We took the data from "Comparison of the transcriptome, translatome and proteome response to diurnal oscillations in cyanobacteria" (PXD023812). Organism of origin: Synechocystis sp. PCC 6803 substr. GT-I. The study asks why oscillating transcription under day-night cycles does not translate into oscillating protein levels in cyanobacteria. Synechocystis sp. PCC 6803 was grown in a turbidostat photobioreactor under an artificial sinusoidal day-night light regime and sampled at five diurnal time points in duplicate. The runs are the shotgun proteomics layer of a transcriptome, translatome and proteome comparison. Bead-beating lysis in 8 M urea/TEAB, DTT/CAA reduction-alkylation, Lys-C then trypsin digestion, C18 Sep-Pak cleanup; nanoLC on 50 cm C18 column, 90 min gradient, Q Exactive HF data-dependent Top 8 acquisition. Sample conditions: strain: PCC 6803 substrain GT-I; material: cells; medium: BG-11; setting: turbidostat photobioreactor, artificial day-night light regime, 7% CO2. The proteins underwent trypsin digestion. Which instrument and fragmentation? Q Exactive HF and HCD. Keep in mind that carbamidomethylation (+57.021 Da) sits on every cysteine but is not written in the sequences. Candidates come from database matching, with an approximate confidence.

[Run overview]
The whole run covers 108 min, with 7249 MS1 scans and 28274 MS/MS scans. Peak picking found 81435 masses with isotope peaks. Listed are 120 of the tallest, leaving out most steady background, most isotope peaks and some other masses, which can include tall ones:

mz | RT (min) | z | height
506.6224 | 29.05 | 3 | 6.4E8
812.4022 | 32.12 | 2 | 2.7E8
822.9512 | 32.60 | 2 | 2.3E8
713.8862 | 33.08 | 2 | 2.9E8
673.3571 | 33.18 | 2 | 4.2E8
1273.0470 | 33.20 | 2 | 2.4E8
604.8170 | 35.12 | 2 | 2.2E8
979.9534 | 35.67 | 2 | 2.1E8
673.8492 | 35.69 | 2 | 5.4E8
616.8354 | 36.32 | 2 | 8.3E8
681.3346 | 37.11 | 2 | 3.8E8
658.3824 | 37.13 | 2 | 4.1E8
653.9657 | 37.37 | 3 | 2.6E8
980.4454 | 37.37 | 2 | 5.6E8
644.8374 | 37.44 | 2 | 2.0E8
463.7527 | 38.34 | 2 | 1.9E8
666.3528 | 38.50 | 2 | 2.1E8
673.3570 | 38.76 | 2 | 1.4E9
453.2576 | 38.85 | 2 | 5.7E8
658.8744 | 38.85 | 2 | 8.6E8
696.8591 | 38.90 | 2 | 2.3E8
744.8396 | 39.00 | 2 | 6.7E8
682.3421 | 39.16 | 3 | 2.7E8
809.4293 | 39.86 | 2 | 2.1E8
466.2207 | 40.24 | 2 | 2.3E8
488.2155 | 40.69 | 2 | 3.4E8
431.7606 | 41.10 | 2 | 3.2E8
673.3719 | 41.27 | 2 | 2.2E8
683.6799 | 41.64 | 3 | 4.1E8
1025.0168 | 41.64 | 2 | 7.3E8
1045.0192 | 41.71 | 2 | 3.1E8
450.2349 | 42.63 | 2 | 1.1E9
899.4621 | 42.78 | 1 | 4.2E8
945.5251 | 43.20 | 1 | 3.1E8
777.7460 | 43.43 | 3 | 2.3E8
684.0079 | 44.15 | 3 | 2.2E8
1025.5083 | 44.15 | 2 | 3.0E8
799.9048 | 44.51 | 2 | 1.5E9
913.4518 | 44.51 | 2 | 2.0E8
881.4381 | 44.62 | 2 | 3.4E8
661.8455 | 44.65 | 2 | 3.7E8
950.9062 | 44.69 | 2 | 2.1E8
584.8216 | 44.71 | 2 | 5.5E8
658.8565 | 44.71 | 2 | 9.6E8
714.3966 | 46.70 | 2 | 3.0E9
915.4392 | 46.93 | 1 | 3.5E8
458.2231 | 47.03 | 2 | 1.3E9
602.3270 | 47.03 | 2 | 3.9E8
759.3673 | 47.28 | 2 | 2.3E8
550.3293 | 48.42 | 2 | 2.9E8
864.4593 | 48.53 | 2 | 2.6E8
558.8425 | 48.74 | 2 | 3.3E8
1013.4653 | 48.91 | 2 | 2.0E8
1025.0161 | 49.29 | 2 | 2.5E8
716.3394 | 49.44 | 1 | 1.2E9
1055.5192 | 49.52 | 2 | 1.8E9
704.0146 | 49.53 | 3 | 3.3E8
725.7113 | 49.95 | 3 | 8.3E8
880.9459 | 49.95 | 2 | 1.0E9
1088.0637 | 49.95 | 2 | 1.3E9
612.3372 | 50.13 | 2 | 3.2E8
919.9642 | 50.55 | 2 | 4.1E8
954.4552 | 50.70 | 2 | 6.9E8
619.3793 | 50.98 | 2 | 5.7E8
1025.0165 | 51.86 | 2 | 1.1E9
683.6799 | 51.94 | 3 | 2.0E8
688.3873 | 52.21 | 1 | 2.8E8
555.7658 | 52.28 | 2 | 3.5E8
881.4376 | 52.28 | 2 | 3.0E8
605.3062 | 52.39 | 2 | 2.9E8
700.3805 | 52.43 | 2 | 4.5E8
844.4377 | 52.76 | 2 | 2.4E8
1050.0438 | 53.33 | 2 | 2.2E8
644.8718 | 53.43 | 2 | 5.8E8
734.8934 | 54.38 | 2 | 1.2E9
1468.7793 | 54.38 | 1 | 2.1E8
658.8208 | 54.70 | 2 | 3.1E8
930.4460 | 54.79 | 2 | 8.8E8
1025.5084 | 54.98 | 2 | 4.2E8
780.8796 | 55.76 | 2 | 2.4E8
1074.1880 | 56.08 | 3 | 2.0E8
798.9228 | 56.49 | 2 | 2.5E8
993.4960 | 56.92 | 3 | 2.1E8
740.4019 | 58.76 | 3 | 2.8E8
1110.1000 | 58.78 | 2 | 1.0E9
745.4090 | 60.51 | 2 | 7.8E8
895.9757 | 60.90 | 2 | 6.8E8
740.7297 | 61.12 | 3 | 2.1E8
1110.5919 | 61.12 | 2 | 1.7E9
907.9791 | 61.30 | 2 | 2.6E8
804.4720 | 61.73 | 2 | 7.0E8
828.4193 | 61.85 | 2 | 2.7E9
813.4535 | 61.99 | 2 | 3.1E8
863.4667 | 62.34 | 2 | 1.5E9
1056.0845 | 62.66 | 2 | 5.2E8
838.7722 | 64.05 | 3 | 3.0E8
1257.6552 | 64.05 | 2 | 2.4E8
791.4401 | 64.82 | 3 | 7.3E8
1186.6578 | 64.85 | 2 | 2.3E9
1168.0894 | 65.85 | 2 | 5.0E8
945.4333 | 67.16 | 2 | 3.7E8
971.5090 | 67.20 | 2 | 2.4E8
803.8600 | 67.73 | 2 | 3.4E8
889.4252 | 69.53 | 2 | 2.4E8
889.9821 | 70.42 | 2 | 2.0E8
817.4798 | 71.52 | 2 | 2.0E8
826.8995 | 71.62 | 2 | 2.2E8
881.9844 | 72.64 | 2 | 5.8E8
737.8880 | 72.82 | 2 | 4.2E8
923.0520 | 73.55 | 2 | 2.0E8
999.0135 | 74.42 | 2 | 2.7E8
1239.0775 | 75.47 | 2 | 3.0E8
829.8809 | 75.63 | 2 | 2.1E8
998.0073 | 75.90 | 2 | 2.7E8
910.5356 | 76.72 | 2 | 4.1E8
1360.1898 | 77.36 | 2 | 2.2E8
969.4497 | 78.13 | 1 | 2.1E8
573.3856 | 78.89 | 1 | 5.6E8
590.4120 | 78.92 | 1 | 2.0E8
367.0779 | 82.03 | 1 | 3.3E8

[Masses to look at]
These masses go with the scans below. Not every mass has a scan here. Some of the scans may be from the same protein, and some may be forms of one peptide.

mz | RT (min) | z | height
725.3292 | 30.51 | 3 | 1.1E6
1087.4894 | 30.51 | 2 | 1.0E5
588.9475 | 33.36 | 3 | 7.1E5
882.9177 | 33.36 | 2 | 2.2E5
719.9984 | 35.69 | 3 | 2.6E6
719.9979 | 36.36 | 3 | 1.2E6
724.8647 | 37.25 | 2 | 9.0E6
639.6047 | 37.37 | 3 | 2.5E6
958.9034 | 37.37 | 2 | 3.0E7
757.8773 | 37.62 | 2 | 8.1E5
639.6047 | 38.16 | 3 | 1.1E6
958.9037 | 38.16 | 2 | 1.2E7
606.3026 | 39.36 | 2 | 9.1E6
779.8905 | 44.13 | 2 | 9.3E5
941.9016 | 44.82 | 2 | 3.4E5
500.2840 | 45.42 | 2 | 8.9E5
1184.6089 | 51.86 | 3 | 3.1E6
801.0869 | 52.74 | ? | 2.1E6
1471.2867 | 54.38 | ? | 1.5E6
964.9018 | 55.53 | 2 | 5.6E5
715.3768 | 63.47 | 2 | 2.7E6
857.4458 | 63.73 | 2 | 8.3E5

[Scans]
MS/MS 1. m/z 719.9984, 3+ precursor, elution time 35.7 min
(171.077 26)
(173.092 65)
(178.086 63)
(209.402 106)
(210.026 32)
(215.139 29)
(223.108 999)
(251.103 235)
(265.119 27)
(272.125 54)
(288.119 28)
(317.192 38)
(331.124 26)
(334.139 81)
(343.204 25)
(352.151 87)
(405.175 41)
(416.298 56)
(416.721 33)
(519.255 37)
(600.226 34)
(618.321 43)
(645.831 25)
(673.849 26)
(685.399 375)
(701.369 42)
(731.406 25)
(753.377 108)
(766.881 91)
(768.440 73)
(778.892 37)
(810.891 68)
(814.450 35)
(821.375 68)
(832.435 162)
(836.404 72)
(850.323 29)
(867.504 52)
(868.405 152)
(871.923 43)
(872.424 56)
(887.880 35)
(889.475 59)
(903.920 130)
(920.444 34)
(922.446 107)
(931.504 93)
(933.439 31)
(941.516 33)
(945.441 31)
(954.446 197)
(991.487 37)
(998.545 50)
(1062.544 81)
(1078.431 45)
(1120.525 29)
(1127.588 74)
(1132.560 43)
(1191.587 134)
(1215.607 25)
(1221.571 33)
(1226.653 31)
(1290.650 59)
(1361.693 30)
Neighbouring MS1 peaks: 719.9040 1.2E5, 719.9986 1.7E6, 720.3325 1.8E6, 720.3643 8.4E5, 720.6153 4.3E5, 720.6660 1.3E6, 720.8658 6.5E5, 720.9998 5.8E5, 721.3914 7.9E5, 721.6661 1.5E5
Top hit: SYTADDGSAVEMVM(ox)PGDRIK [almost certain]
Explained peaks: y(3) 416.298, y(6) 685.399, y(6)(2+) 343.204, y(7) 832.435, y(7)(2+) 416.721, y(8) 931.504, y(9) 1062.544, y(10) 1191.587, y(11) 1290.650, y(11)(2+) 645.831, y(12) 1361.693, y(14)(2+) 753.377, y(15)(2+) 810.891, y(16)(2+) 868.405, y(17)(2+) 903.920, y(18)(2+) 954.446, b(2) 251.103, b(3) 352.151, y(7)-CH4SO 768.440, y(8)-CH4SO 867.504, y(9)-CH4SO 998.545, y(10)-CH4SO 1127.588, y(11)-CH4SO 1226.653, y(15)-CH4SO(2+) 778.892, y(16)-CH4SO(2+) 836.404, y(17)-CH4SO(2+) 871.923, y(18)-CH4SO(2+) 922.446, y(18)-H2O(2+) 945.441, b(3)-H2O 334.139, b(4)-H2O 405.175, b(9)-H2O 850.323, b(11)-H2O 1078.431, a(2) 223.108, internal TA 173.092, internal YT 265.119, internal TAD 288.119, internal DGSA 331.124, y(17)-CH4SO(2+) iso1 872.424

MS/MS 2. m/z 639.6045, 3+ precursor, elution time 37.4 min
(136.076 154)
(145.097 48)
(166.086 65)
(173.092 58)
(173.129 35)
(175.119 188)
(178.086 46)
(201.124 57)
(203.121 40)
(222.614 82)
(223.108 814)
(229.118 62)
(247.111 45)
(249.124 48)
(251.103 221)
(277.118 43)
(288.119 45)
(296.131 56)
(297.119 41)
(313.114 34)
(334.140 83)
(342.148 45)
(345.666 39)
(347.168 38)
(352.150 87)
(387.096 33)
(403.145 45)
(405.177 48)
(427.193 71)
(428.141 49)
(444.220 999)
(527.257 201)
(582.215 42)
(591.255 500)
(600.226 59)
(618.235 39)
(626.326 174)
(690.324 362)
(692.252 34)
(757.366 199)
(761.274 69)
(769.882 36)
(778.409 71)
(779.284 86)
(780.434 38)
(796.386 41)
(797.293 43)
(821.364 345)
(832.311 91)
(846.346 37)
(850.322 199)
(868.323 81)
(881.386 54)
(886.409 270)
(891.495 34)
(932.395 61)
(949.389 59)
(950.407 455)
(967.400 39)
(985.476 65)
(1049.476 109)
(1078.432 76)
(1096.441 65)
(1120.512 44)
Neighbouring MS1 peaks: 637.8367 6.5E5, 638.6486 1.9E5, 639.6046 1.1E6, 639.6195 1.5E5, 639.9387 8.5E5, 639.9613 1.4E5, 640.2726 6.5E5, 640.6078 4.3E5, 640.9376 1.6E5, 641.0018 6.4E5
Against scan 1, this peptide measures about 241.18 Da lighter. Shared peaks include that scan's b(2) and b(3). Shifted by that mass, divided by the ion's charge: that scan's y(3) to 175.119 (y(1) here), y(6) to 444.220 (y(4) here), y(6)(2+) to 222.614 (y(4)(2+) here), y(7) to 591.255 (y(5) here), y(7)(2+) to 296.131 (y(5)(2+) here).
Top hit: SYTADDGSAVEMVM(ox)PGDR [almost certain]
Explained peaks: y(1) 175.119, y(3) 347.168, y(4) 444.220, y(4)(2+) 222.614, y(5) 591.255, y(5)(2+) 296.131, y(6) 690.324, y(6)(2+) 345.666, y(7) 821.364, y(8) 950.407, y(9) 1049.476, y(10) 1120.512, b(2) 251.103, b(3) 352.150, b(8) 797.293, b(10) 967.400, b(11) 1096.441, y(4)-NH3 427.193, y(5)-CH4SO 527.257, y(6)-CH4SO 626.326, y(7)-CH4SO 757.366, y(8)-CH4SO 886.409, y(8)-H2O 932.395, y(9)-CH4SO 985.476, b(3)-H2O 334.140, b(4)-H2O 405.177, b(7)-H2O 692.252, b(8)-H2O 779.284, b(9)-H2O 850.322, b(10)-H2O 949.389, b(11)-H2O 1078.432, a(2) 223.108, internal TA-CO 145.097, internal TA 173.092, internal VE-CO 201.124, internal VE 229.118, internal VM(ox) 247.111, internal TAD 288.119, internal TADD 403.145, Imm-Y 136.076

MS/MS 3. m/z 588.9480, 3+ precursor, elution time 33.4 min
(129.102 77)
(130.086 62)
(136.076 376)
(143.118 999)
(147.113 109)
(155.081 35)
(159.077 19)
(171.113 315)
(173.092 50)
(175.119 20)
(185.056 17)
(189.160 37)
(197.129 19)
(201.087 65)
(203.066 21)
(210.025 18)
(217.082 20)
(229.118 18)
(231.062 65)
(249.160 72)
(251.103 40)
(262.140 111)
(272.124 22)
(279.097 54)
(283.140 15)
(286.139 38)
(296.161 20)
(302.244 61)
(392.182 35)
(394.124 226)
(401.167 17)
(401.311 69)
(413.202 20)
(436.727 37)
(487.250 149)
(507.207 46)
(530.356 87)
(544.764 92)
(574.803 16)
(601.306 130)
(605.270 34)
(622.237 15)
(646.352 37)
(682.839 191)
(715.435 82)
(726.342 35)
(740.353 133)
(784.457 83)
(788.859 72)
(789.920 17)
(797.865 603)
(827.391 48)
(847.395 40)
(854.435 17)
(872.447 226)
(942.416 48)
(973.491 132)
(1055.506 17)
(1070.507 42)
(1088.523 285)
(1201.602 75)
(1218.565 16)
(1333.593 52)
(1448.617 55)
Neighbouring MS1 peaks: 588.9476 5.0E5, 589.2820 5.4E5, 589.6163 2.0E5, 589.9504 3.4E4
Top hit: AVDDYIDTPEREVDK [almost certain]
Explained peaks: y(1) 147.113, y(2) 262.140, y(5) 646.352, y(7) 872.447, y(7)(2+) 436.727, y(8) 973.491, y(8)(2+) 487.250, y(9) 1088.523, y(9)(2+) 544.764, y(10) 1201.602, y(10)(2+) 601.306, y(11)(2+) 682.839, y(12)(2+) 740.353, y(13)(2+) 797.865, y(14)(2+) 847.395, b(2) 171.113, b(3) 286.139, b(4) 401.167, y(1)-H2O 129.102, y(1)-NH3 130.086, y(7)-H2O 854.435, y(9)-H2O 1070.507, y(13)-H2O(2+) 788.859, a(2) 143.118, internal DD-CO 203.066, internal DT 217.082, internal ID 229.118, internal DD 231.062, internal DY-CO 251.103, internal DY 279.097, internal DYI 392.182, internal DDY 394.124, internal DDYI 507.207, internal PEREVD 726.342, Imm-Y 136.076

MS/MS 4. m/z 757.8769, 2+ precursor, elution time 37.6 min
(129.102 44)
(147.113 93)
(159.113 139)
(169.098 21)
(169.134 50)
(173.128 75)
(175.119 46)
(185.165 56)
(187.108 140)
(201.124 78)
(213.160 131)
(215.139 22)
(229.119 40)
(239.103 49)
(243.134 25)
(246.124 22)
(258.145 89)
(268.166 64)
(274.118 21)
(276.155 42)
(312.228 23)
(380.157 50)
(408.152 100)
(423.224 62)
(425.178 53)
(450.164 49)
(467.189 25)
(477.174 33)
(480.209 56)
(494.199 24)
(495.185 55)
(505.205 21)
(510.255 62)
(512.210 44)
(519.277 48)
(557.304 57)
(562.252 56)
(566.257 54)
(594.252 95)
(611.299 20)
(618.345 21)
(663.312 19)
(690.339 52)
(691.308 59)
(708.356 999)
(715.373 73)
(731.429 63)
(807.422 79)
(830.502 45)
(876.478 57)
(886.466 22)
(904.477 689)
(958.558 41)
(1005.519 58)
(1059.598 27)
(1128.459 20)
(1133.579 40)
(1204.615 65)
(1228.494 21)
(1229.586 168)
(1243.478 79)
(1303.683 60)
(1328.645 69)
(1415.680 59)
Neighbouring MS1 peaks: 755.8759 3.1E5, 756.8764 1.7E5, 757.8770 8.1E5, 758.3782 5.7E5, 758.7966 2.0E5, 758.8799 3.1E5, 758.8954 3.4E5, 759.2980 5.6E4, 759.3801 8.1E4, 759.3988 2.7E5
Top hit: VSVD(-h2o)NNPVPTSFEK [highly likely]
Explained peaks: y(1) 147.113, y(2) 276.155, y(3) 423.224, y(4) 510.255, y(5) 611.299, y(6) 708.356, y(7) 807.422, y(8) 904.477, y(11) 1229.586, y(12) 1328.645, y(13) 1415.680, b(2) 187.108, y(1)-H2O 129.102, y(2)-H2O 258.145, y(6)-H2O 690.339, y(8)-H2O 886.466, b(2)-H2O 169.098, b(3)-H2O 268.166, b(5)-NH3 480.209, b(6)-NH3 594.252, b(7)-NH3 691.308, a(2) 159.113, internal VD(-h2o)NN 425.178, internal PTSFE 562.252

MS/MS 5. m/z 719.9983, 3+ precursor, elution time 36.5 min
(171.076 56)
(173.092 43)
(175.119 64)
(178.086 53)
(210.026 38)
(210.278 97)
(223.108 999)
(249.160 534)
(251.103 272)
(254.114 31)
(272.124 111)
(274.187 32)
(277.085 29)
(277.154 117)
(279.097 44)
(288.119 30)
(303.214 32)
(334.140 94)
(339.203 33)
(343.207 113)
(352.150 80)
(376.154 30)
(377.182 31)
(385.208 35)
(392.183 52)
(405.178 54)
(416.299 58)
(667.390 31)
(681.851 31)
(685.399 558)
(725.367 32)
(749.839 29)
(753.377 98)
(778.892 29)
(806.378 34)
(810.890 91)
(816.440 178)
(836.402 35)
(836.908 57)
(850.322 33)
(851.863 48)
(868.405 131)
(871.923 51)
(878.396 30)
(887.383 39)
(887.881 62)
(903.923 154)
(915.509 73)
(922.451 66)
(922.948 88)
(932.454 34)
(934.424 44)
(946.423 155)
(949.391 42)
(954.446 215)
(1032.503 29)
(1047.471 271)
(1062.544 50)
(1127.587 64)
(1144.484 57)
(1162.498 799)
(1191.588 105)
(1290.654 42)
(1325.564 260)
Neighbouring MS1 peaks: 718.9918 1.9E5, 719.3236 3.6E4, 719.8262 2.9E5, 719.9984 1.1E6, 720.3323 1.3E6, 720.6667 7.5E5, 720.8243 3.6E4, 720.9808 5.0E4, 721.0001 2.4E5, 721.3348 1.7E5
Same precursor as scan 1. A modification may sit on another residue here, which would move the fragments between the two sites. The peaks in common include scan 1's y(9), y(10), y(11), y(14)(2+), y(15)(2+), y(16)(2+), y(17)(2+) and y(18)(2+).
Top hit: SYTADDGSAVEM(ox)VMPGDRIK [almost certain]
Explained peaks: y(3) 416.299, y(6) 685.399, y(6)(2+) 343.207, y(7) 816.440, y(8) 915.509, y(9) 1062.544, y(10) 1191.588, y(11) 1290.654, y(14)(2+) 753.377, y(15)(2+) 810.890, y(16)(2+) 868.405, y(17)(2+) 903.923, y(18)(2+) 954.446, b(2) 251.103, b(3) 352.150, y(6)-H2O 667.390, y(10)-CH4SO 1127.587, y(15)-CH4SO(2+) 778.892, y(16)-CH4SO(2+) 836.402, y(17)-CH4SO(2+) 871.923, y(18)-CH4SO(2+) 922.451, b(3)-H2O 334.140, b(4)-H2O 405.178, b(9)-H2O 850.322, b(10)-H2O 949.391, a(2) 223.108, internal TA 173.092, internal EM(ox) 277.085, internal TAD 288.119, internal VEM(ox) 376.154, y(16)-CH4SO(2+) iso1 836.908, y(18)-CH4SO(2+) iso1 922.948

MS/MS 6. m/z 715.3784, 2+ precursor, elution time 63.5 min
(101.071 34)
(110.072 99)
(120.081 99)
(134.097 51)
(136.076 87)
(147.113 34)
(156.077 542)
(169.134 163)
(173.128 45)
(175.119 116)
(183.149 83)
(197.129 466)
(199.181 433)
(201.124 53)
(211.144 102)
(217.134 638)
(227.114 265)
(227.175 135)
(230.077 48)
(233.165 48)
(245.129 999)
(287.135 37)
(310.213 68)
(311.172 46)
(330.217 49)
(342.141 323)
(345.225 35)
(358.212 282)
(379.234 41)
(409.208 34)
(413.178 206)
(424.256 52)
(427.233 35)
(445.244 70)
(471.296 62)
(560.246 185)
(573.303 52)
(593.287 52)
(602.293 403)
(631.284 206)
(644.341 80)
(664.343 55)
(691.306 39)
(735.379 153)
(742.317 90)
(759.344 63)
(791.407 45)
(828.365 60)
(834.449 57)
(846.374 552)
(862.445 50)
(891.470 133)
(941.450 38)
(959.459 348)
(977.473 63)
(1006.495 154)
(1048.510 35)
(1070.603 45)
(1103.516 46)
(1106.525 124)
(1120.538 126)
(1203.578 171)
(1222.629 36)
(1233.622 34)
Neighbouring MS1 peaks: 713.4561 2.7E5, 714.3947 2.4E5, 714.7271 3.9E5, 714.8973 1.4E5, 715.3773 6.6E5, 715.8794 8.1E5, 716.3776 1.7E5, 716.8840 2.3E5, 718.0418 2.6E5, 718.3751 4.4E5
Top hit: LLPFISQAFAN(deam)AH [almost certain]
Explained peaks: y(1) 156.077, y(2) 227.114, y(3) 342.141, y(4) 413.178, y(5) 560.246, y(6) 631.284, y(7) 759.344, y(8) 846.374, y(9) 959.459, y(10) 1106.525, y(11) 1203.578, y(11)(2+) 602.293, b(2) 227.175, b(4) 471.296, y(7)-NH3 742.317, y(8)-H2O 828.365, y(9)-H2O 941.450, y(11)-H2O(2+) 593.287, b(10)-H2O 1070.603, a(2) 199.181, internal IS-CO 173.128, internal LP-CO 183.149, internal IS 201.124, internal LP 211.144, internal PF-CO 217.134, internal PF 245.129, internal SQA 287.135, internal LPF 358.212, internal PFIS 445.244, internal PFISQ 573.303, internal PFISQA 644.341, Imm-Q 101.071, Imm-H 110.072, Imm-F 120.081

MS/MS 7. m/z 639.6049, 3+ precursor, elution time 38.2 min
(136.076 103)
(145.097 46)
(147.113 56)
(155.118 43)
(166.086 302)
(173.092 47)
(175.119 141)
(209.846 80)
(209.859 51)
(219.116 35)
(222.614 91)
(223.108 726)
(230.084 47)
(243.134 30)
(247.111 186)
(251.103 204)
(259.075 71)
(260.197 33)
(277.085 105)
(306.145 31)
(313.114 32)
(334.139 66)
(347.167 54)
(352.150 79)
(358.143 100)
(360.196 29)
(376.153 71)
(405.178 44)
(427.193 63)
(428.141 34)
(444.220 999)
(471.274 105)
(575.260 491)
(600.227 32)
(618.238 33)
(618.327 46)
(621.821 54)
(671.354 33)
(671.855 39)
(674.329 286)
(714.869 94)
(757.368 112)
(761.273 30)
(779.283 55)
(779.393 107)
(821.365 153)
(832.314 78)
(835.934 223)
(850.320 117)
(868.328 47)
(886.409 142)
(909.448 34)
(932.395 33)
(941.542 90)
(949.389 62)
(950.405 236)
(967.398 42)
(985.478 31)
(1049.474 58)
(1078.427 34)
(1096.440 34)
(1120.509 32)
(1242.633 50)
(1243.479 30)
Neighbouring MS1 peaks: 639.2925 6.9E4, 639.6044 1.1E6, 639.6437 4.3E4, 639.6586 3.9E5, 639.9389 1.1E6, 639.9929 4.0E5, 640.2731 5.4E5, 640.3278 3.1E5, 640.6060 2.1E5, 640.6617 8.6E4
Same precursor as scan 2. A modification may sit on another residue here, which would move the fragments between the two sites. Recurring here: that scan's y(1), y(3), y(4), y(4)(2+), y(7), y(8), y(9) and y(10).
Top hit: SYTADDGSAVEM(ox)VMPGDR [almost certain]
Explained peaks: y(1) 175.119, y(3) 347.167, y(4) 444.220, y(4)(2+) 222.614, y(5) 575.260, y(6) 674.329, y(7) 821.365, y(8) 950.405, y(9) 1049.474, y(10) 1120.509, b(2) 251.103, b(3) 352.150, b(9) 868.328, b(10) 967.398, b(11) 1096.440, b(12) 1243.479, y(4)-NH3 427.193, y(7)-CH4SO 757.368, y(8)-CH4SO 886.409, y(8)-H2O 932.395, y(9)-CH4SO 985.478, b(3)-H2O 334.139, b(4)-H2O 405.178, b(8)-H2O 779.283, b(9)-H2O 850.320, b(10)-H2O 949.389, b(11)-H2O 1078.427, a(2) 223.108, internal TA-CO 145.097, internal TA 173.092, internal M(ox)V-CO 219.116, internal M(ox)V 247.111, internal EM(ox)-H2O 259.075, internal EM(ox) 277.085, internal VEM(ox)-H2O 358.143, internal VEM(ox) 376.153, Imm-Y 136.076

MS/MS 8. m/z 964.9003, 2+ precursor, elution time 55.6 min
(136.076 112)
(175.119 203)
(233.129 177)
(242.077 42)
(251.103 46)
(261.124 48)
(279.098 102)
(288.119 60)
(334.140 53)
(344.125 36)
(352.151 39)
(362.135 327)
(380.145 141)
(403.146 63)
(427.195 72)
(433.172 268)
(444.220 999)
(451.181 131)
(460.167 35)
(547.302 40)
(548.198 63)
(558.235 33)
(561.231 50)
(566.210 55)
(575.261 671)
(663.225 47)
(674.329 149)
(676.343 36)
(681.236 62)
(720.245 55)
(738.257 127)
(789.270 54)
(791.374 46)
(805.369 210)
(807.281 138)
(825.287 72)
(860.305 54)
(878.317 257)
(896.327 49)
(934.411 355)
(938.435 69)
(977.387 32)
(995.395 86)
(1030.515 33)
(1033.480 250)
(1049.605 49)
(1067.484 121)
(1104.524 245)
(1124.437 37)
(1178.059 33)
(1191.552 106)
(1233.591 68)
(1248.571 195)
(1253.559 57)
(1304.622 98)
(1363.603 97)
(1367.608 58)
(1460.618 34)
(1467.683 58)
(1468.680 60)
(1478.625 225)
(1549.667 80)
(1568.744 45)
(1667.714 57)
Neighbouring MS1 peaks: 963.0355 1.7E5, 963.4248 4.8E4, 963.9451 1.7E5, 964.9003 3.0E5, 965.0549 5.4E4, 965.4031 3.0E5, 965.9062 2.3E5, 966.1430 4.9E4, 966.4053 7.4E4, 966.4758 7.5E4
Top hit: S(fo)YTADDGSAVEMVMPGDR [less likely]; else (fo)-SYTADDGSAVEMVMPGDR [less likely]; else SYT(fo)ADDGSAVEMVMPGDR [less likely]
Positional isomers that this scan does not fully resolve.
Explained peaks for the first candidate: y(1) 175.119, y(4) 444.220, y(5) 575.261, y(6) 674.329, y(7) 805.369, y(8) 934.411, y(9) 1033.480, y(10) 1104.524, y(11) 1191.552, y(12) 1248.571, y(13) 1363.603, y(14) 1478.625, y(15) 1549.667, b(2) 279.098, b(3) 380.145, b(4) 451.181, b(5) 566.210, b(6) 681.236, b(7) 738.257, b(8) 825.287, b(9) 896.327, b(10) 995.395, b(11) 1124.437, y(4)-NH3 427.195, y(5)-NH3 558.235, y(14)-H2O 1460.618, b(3)-H2O 362.135, b(4)-H2O 433.172, b(5)-H2O 548.198, b(6)-H2O 663.225, b(7)-H2O 720.245, b(8)-H2O 807.281, b(9)-H2O 878.317, b(10)-H2O 977.387, a(2) 251.103, a(3) 352.151, internal TAD 288.119, internal TADD 403.146, Imm-Y 136.076

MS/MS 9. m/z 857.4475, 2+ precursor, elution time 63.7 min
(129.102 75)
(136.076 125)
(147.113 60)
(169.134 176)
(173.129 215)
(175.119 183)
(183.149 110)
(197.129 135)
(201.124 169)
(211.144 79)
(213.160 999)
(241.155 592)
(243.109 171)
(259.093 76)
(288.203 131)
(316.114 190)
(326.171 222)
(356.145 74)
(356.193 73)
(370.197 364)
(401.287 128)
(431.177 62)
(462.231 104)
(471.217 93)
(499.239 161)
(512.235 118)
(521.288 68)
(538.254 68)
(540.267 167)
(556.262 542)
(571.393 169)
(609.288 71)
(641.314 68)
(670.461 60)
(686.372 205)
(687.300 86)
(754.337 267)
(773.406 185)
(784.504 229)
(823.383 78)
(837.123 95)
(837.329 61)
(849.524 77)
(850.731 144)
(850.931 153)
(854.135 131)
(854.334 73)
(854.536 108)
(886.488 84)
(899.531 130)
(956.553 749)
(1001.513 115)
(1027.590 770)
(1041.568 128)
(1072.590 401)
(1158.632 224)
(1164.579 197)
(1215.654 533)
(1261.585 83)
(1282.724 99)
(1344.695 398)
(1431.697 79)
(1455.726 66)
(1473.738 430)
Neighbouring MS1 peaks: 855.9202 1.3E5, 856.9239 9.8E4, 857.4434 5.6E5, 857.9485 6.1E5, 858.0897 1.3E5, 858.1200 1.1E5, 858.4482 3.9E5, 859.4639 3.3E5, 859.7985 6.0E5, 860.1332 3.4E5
Top hit: (+26)-TLEEGMAGDNVGLLLR [more likely than not]
Explained peaks: y(1) 175.119, y(2) 288.203, y(3) 401.287, y(5) 571.393, y(6) 670.461, y(7) 784.504, y(8) 899.531, y(9) 956.553, y(10) 1027.590, y(11) 1158.632, y(12) 1215.654, y(13) 1344.695, y(14) 1473.738, b(2) 241.155, b(3) 370.197, b(4) 499.239, b(5) 556.262, b(6) 687.300, y(14)-H2O 1455.726, b(5)-H2O 538.254, a(2) 213.160, internal EE 259.093, internal EEG 316.114

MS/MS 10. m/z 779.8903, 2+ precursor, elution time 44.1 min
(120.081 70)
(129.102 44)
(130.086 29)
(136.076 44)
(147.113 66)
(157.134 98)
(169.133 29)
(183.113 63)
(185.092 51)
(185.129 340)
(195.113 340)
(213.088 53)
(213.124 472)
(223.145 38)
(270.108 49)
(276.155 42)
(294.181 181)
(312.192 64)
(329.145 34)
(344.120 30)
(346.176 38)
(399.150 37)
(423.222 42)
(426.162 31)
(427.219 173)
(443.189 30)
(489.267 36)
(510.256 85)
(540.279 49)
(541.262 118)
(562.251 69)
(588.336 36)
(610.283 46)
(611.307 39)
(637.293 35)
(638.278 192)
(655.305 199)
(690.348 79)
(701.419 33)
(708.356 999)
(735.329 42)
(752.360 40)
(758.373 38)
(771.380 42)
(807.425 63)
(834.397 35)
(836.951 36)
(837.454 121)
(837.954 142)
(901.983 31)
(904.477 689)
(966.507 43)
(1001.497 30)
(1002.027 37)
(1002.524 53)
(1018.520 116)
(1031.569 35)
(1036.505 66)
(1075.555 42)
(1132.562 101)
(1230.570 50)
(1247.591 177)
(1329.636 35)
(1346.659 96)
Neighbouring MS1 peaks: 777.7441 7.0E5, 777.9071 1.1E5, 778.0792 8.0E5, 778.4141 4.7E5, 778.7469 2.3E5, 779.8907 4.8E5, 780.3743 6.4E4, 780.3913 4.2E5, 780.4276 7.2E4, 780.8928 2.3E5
Against scan 4, this peptide measures about 44.03 Da heavier. Shared peaks include that scan's y(1), y(2), y(3), y(4), y(5), y(6), y(7) and y(8).
Top hit: (+26)-VSVDNNPVPTSFEK [more likely than not]
Explained peaks: y(1) 147.113, y(2) 276.155, y(3) 423.222, y(4) 510.256, y(5) 611.307, y(6) 708.356, y(7) 807.425, y(8) 904.477, y(9) 1018.520, y(10) 1132.562, y(11) 1247.591, y(12) 1346.659, b(2) 213.124, b(3) 312.192, b(4) 427.219, b(5) 541.262, b(6) 655.305, b(7) 752.360, y(1)-H2O 129.102, y(1)-NH3 130.086, y(6)-H2O 690.348, y(9)-NH3 1001.497, y(11)-NH3 1230.570, y(12)-NH3 1329.636, b(2)-H2O 195.113, b(3)-H2O 294.181, b(6)-H2O 637.293, b(6)-NH3 638.278, b(7)-NH3 735.329, b(8)-NH3 834.397, a(2) 185.129, p-NH3(2+) 771.380, internal VDN 329.145, internal DNN 344.120, internal VDNN 443.189, internal PTSFE 562.251, Imm-F 120.081

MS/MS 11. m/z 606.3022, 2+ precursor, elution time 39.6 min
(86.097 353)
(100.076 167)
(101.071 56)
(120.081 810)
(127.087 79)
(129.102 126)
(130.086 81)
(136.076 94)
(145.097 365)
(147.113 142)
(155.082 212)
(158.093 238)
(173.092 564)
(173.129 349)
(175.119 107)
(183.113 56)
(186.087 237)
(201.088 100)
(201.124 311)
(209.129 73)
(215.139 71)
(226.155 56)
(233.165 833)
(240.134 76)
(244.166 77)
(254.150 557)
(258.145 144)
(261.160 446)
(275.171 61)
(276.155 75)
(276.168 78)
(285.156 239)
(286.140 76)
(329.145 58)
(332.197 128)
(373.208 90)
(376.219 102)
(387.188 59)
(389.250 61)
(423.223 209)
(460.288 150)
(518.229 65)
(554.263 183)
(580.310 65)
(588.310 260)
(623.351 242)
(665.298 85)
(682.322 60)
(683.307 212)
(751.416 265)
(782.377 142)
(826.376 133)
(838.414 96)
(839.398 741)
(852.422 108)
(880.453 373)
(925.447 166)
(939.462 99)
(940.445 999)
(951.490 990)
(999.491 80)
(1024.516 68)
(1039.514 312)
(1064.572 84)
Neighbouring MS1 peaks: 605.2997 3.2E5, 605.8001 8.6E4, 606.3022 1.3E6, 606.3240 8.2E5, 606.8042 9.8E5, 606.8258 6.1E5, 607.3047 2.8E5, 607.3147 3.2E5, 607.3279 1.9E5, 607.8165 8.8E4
Top hit: ATVTGVEMFQ(deam)K [almost certain]
Explained peaks: y(1) 147.113, y(2) 276.155, y(3) 423.223, y(4) 554.263, y(5) 683.307, y(6) 782.377, y(7) 839.398, y(8) 940.445, y(9) 1039.514, b(2) 173.092, b(4) 373.208, y(1)-H2O 129.102, y(1)-NH3 130.086, y(2)-H2O 258.145, y(5)-H2O 665.298, b(2)-H2O 155.082, b(3)-H2O 254.150, a(2) 145.097, a(3) 244.166, internal TV-CO 173.129, internal TV-H2O 183.113, internal TV 201.124, internal GVE 286.140, internal TGVE 387.188, Imm-F 120.081

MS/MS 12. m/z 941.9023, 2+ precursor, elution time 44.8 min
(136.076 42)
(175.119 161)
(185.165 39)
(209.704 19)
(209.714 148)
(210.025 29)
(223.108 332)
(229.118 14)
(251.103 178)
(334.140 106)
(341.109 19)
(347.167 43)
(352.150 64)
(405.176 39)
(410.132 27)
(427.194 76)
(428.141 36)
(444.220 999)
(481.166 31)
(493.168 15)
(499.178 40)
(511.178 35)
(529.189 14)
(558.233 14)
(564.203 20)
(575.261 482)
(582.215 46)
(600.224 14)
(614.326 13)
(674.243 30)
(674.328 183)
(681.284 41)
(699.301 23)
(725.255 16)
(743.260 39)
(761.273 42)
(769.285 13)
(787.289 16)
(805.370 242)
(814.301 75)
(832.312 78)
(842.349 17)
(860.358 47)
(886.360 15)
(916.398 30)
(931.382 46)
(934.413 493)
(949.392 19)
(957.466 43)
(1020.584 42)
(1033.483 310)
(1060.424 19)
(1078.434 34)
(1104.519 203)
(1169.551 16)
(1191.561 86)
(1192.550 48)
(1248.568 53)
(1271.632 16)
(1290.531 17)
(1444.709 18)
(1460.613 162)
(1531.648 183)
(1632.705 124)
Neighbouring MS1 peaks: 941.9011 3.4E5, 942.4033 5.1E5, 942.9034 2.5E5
Top hit: SYTAD(-h2o)DGSAVEMVMPGDR [about even]; else SYTADD(-h2o)GSAVEMVMPGDR [about even]
Positional isomers that this scan does not fully resolve.
Explained peaks for the first candidate: y(1) 175.119, y(3) 347.167, y(4) 444.220, y(5) 575.261, y(6) 674.328, y(7) 805.370, y(8) 934.413, y(9) 1033.483, y(10) 1104.519, y(11) 1191.561, y(12) 1248.568, y(14) 1460.613, y(15) 1531.648, y(16) 1632.705, b(2) 251.103, b(3) 352.150, b(10) 949.392, b(11) 1078.434, y(4)-NH3 427.194, y(5)-NH3 558.233, y(8)-H2O 916.398, b(3)-H2O 334.140, b(4)-H2O 405.176, b(7)-H2O 674.243, b(8)-H2O 761.273, b(9)-H2O 832.312, b(10)-H2O 931.382, b(11)-H2O 1060.424, b(13)-H2O 1290.531, a(2) 223.108, internal VE 229.118, internal AD(-h2o)DG 341.109, Imm-Y 136.076

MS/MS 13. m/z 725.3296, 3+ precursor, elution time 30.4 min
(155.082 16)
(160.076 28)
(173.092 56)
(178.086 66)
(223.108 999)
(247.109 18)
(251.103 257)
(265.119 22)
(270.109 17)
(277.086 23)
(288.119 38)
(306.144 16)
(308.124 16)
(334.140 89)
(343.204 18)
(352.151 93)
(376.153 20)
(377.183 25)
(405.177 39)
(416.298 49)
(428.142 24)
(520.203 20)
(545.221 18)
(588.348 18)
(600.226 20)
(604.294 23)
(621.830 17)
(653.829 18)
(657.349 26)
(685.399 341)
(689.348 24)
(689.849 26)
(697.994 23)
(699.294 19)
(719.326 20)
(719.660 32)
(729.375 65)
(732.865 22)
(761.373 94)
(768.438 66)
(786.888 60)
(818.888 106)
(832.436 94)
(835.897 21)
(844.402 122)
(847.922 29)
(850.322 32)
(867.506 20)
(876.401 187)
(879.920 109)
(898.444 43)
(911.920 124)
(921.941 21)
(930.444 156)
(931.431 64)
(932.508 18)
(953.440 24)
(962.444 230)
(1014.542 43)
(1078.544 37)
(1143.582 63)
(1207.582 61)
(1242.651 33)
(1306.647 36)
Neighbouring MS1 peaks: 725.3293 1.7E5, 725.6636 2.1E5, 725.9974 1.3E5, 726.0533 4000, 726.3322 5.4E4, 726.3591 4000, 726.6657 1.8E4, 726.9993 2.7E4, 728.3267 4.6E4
Compared with scan 1, this peptide measures about 15.99 Da heavier. The peaks in common include scan 1's b(2), b(3), y(3), y(6), y(6)(2+) and y(7). Moved by the same mass, divided by the ion's charge: that scan's y(9) to 1078.544, y(10) to 1207.582, y(11) to 1306.647, y(11)(2+) to 653.829, y(14)(2+) to 761.373.
Top hit: SYTADDGSAVEM(ox)VM(ox)PGDRIK [almost certain]
Explained peaks: y(3) 416.298, y(5) 588.348, y(6) 685.399, y(6)(2+) 343.204, y(7) 832.436, y(9) 1078.544, y(10) 1207.582, y(10)(2+) 604.294, y(11) 1306.647, y(11)(2+) 653.829, y(12)(2+) 689.348, y(13)(2+) 732.865, y(14)(2+) 761.373, y(15)(2+) 818.888, y(16)(2+) 876.401, y(17)(2+) 911.920, y(18)(2+) 962.444, b(2) 251.103, b(3) 352.151, y(7)-CH4SO 768.438, y(8)-CH4SO 867.506, y(9)-CH4SO 1014.542, y(10)-CH4SO 1143.582, y(11)-CH4SO 1242.651, y(11)-CH4SO(2+) 621.830, y(12)-CH4SO(2+) 657.349, y(14)-CH4SO(2+) 729.375, y(15)-CH4SO(2+) 786.888, y(16)-CH4SO(2+) 844.402, y(17)-CH4SO(2+) 879.920, y(18)-CH4SO(2+) 930.444, y(18)-H2O(2+) 953.440, b(3)-H2O 334.140, b(4)-H2O 405.177, b(5)-H2O 520.203, b(9)-H2O 850.322, a(2) 223.108, p-H2O(3+) 719.326, p-NH3(3+) 719.660, internal PG 155.082, internal TA 173.092, internal M(ox)V 247.109, internal YT 265.119, internal PGD 270.109, internal EM(ox) 277.086, internal TAD 288.119, internal VEM(ox) 376.153, y(12)(2+) iso1 689.849

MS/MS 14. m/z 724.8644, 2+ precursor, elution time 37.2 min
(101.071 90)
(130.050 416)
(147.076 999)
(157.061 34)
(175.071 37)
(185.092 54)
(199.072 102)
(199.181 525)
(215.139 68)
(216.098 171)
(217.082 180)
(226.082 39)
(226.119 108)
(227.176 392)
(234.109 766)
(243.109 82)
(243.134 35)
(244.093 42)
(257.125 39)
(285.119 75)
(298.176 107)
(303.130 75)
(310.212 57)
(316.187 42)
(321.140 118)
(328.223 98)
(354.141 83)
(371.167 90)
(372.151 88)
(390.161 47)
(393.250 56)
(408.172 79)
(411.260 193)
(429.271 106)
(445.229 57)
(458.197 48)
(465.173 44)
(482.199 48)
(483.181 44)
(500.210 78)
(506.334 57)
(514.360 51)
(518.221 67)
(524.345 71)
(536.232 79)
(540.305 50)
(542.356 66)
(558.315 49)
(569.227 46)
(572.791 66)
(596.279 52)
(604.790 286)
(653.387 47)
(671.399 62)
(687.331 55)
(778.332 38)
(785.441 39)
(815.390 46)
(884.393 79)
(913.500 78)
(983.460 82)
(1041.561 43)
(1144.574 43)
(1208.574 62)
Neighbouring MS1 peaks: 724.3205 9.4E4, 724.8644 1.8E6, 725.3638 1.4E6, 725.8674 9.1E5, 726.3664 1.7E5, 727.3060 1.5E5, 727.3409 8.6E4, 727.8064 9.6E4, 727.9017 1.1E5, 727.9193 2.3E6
Top hit: LITTLENQQSSSQ [almost certain]
Explained peaks: y(1) 147.076, y(2) 234.109, y(3) 321.140, y(4) 408.172, y(5) 536.232, y(7) 778.332, b(2) 227.176, b(3) 328.223, b(4) 429.271, b(5) 542.356, b(6) 671.399, b(7) 785.441, b(8) 913.500, b(9) 1041.561, y(1)-NH3 130.050, y(2)-H2O 216.098, y(2)-NH3 217.082, y(3)-H2O 303.130, y(4)-H2O 390.161, y(5)-H2O 518.221, b(3)-H2O 310.212, b(4)-H2O 411.260, b(5)-H2O 524.345, b(6)-H2O 653.387, a(2) 199.181, a(5) 514.360, internal SS-H2O 157.061, internal SS 175.071, internal IT 215.139, internal EN-H2O 226.082, internal NQ 243.109, internal LE 243.134, internal EN 244.093, internal QQ 257.125, internal ITT-H2O 298.176, internal ITT 316.187, internal ENQ-H2O 354.141, internal NQQ 371.167, internal ENQ 372.151, internal TTLE 445.229, internal NQQS 458.197, internal ENQQ 500.210, Imm-Q 101.071

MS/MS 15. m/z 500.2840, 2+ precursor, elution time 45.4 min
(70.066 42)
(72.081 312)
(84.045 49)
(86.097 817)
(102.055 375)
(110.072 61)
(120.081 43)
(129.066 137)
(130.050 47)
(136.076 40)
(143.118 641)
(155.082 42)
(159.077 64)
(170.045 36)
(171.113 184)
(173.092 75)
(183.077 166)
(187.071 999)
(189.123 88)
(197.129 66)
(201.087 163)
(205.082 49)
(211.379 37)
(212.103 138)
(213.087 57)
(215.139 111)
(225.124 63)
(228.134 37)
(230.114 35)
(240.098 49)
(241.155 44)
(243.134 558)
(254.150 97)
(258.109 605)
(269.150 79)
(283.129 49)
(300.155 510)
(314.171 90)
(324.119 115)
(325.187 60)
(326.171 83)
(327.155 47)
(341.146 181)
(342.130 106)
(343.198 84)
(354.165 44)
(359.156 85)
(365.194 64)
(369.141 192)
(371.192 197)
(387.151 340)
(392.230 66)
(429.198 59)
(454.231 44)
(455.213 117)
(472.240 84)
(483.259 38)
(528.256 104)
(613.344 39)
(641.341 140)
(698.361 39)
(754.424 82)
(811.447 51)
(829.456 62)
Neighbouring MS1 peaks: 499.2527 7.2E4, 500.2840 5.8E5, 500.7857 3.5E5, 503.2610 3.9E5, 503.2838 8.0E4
Top hit: no reliable match

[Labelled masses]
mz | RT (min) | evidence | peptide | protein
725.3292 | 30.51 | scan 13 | SYTADDGSAVEM(ox)VM(ox)PGDRIK | tuf
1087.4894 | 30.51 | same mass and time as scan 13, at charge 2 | SYTADDGSAVEM(ox)VM(ox)PGDRIK | tuf
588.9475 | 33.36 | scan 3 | AVDDYIDTPEREVDK | tuf
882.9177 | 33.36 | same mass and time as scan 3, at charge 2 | AVDDYIDTPEREVDK | tuf
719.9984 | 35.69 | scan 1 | SYTADDGSAVEMVM(ox)PGDRIK | tuf
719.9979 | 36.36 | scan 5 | SYTADDGSAVEM(ox)VMPGDRIK | tuf
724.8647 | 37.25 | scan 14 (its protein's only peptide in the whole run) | LITTLENQQSSSQ | mscL (rests on one peptide)
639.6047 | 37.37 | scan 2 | SYTADDGSAVEMVM(ox)PGDR | tuf
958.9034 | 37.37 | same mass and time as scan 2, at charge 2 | SYTADDGSAVEMVM(ox)PGDR | tuf
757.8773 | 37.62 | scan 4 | VSVD(-h2o)NNPVPTSFEK | psaA
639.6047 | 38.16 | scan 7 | SYTADDGSAVEM(ox)VMPGDR | tuf
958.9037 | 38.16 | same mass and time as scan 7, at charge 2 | SYTADDGSAVEM(ox)VMPGDR | tuf
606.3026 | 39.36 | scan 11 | ATVTGVEMFQ(deam)K | tuf
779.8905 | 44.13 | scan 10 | (+26)-VSVDNNPVPTSFEK (uncertain) | psaA, if the peptide is right
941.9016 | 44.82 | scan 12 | SYTAD(-h2o)DGSAVEMVMPGDR (site uncertain) | tuf
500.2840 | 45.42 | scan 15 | unassigned | -
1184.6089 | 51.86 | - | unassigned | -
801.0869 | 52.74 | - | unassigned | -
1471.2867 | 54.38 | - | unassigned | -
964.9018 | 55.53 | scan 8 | S(fo)YTADDGSAVEMVMPGDR (site uncertain) | tuf
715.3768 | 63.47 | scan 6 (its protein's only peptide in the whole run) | LLPFISQAFAN(deam)AH | Sll0854 protein (P73746) (rests on one peptide)
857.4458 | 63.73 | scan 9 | (+26)-TLEEGMAGDNVGLLLR (uncertain) | tuf, if the peptide is right

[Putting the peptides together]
- Scans 1, 2, 3, 5, 7, 8, 11, 12 and 13: 4 peptides of Elongation factor Tu (tuf, P74227). These scans cover residues 195-209, 254-264 and 344-363 of its 399 residues. Scan 9 may belong here too.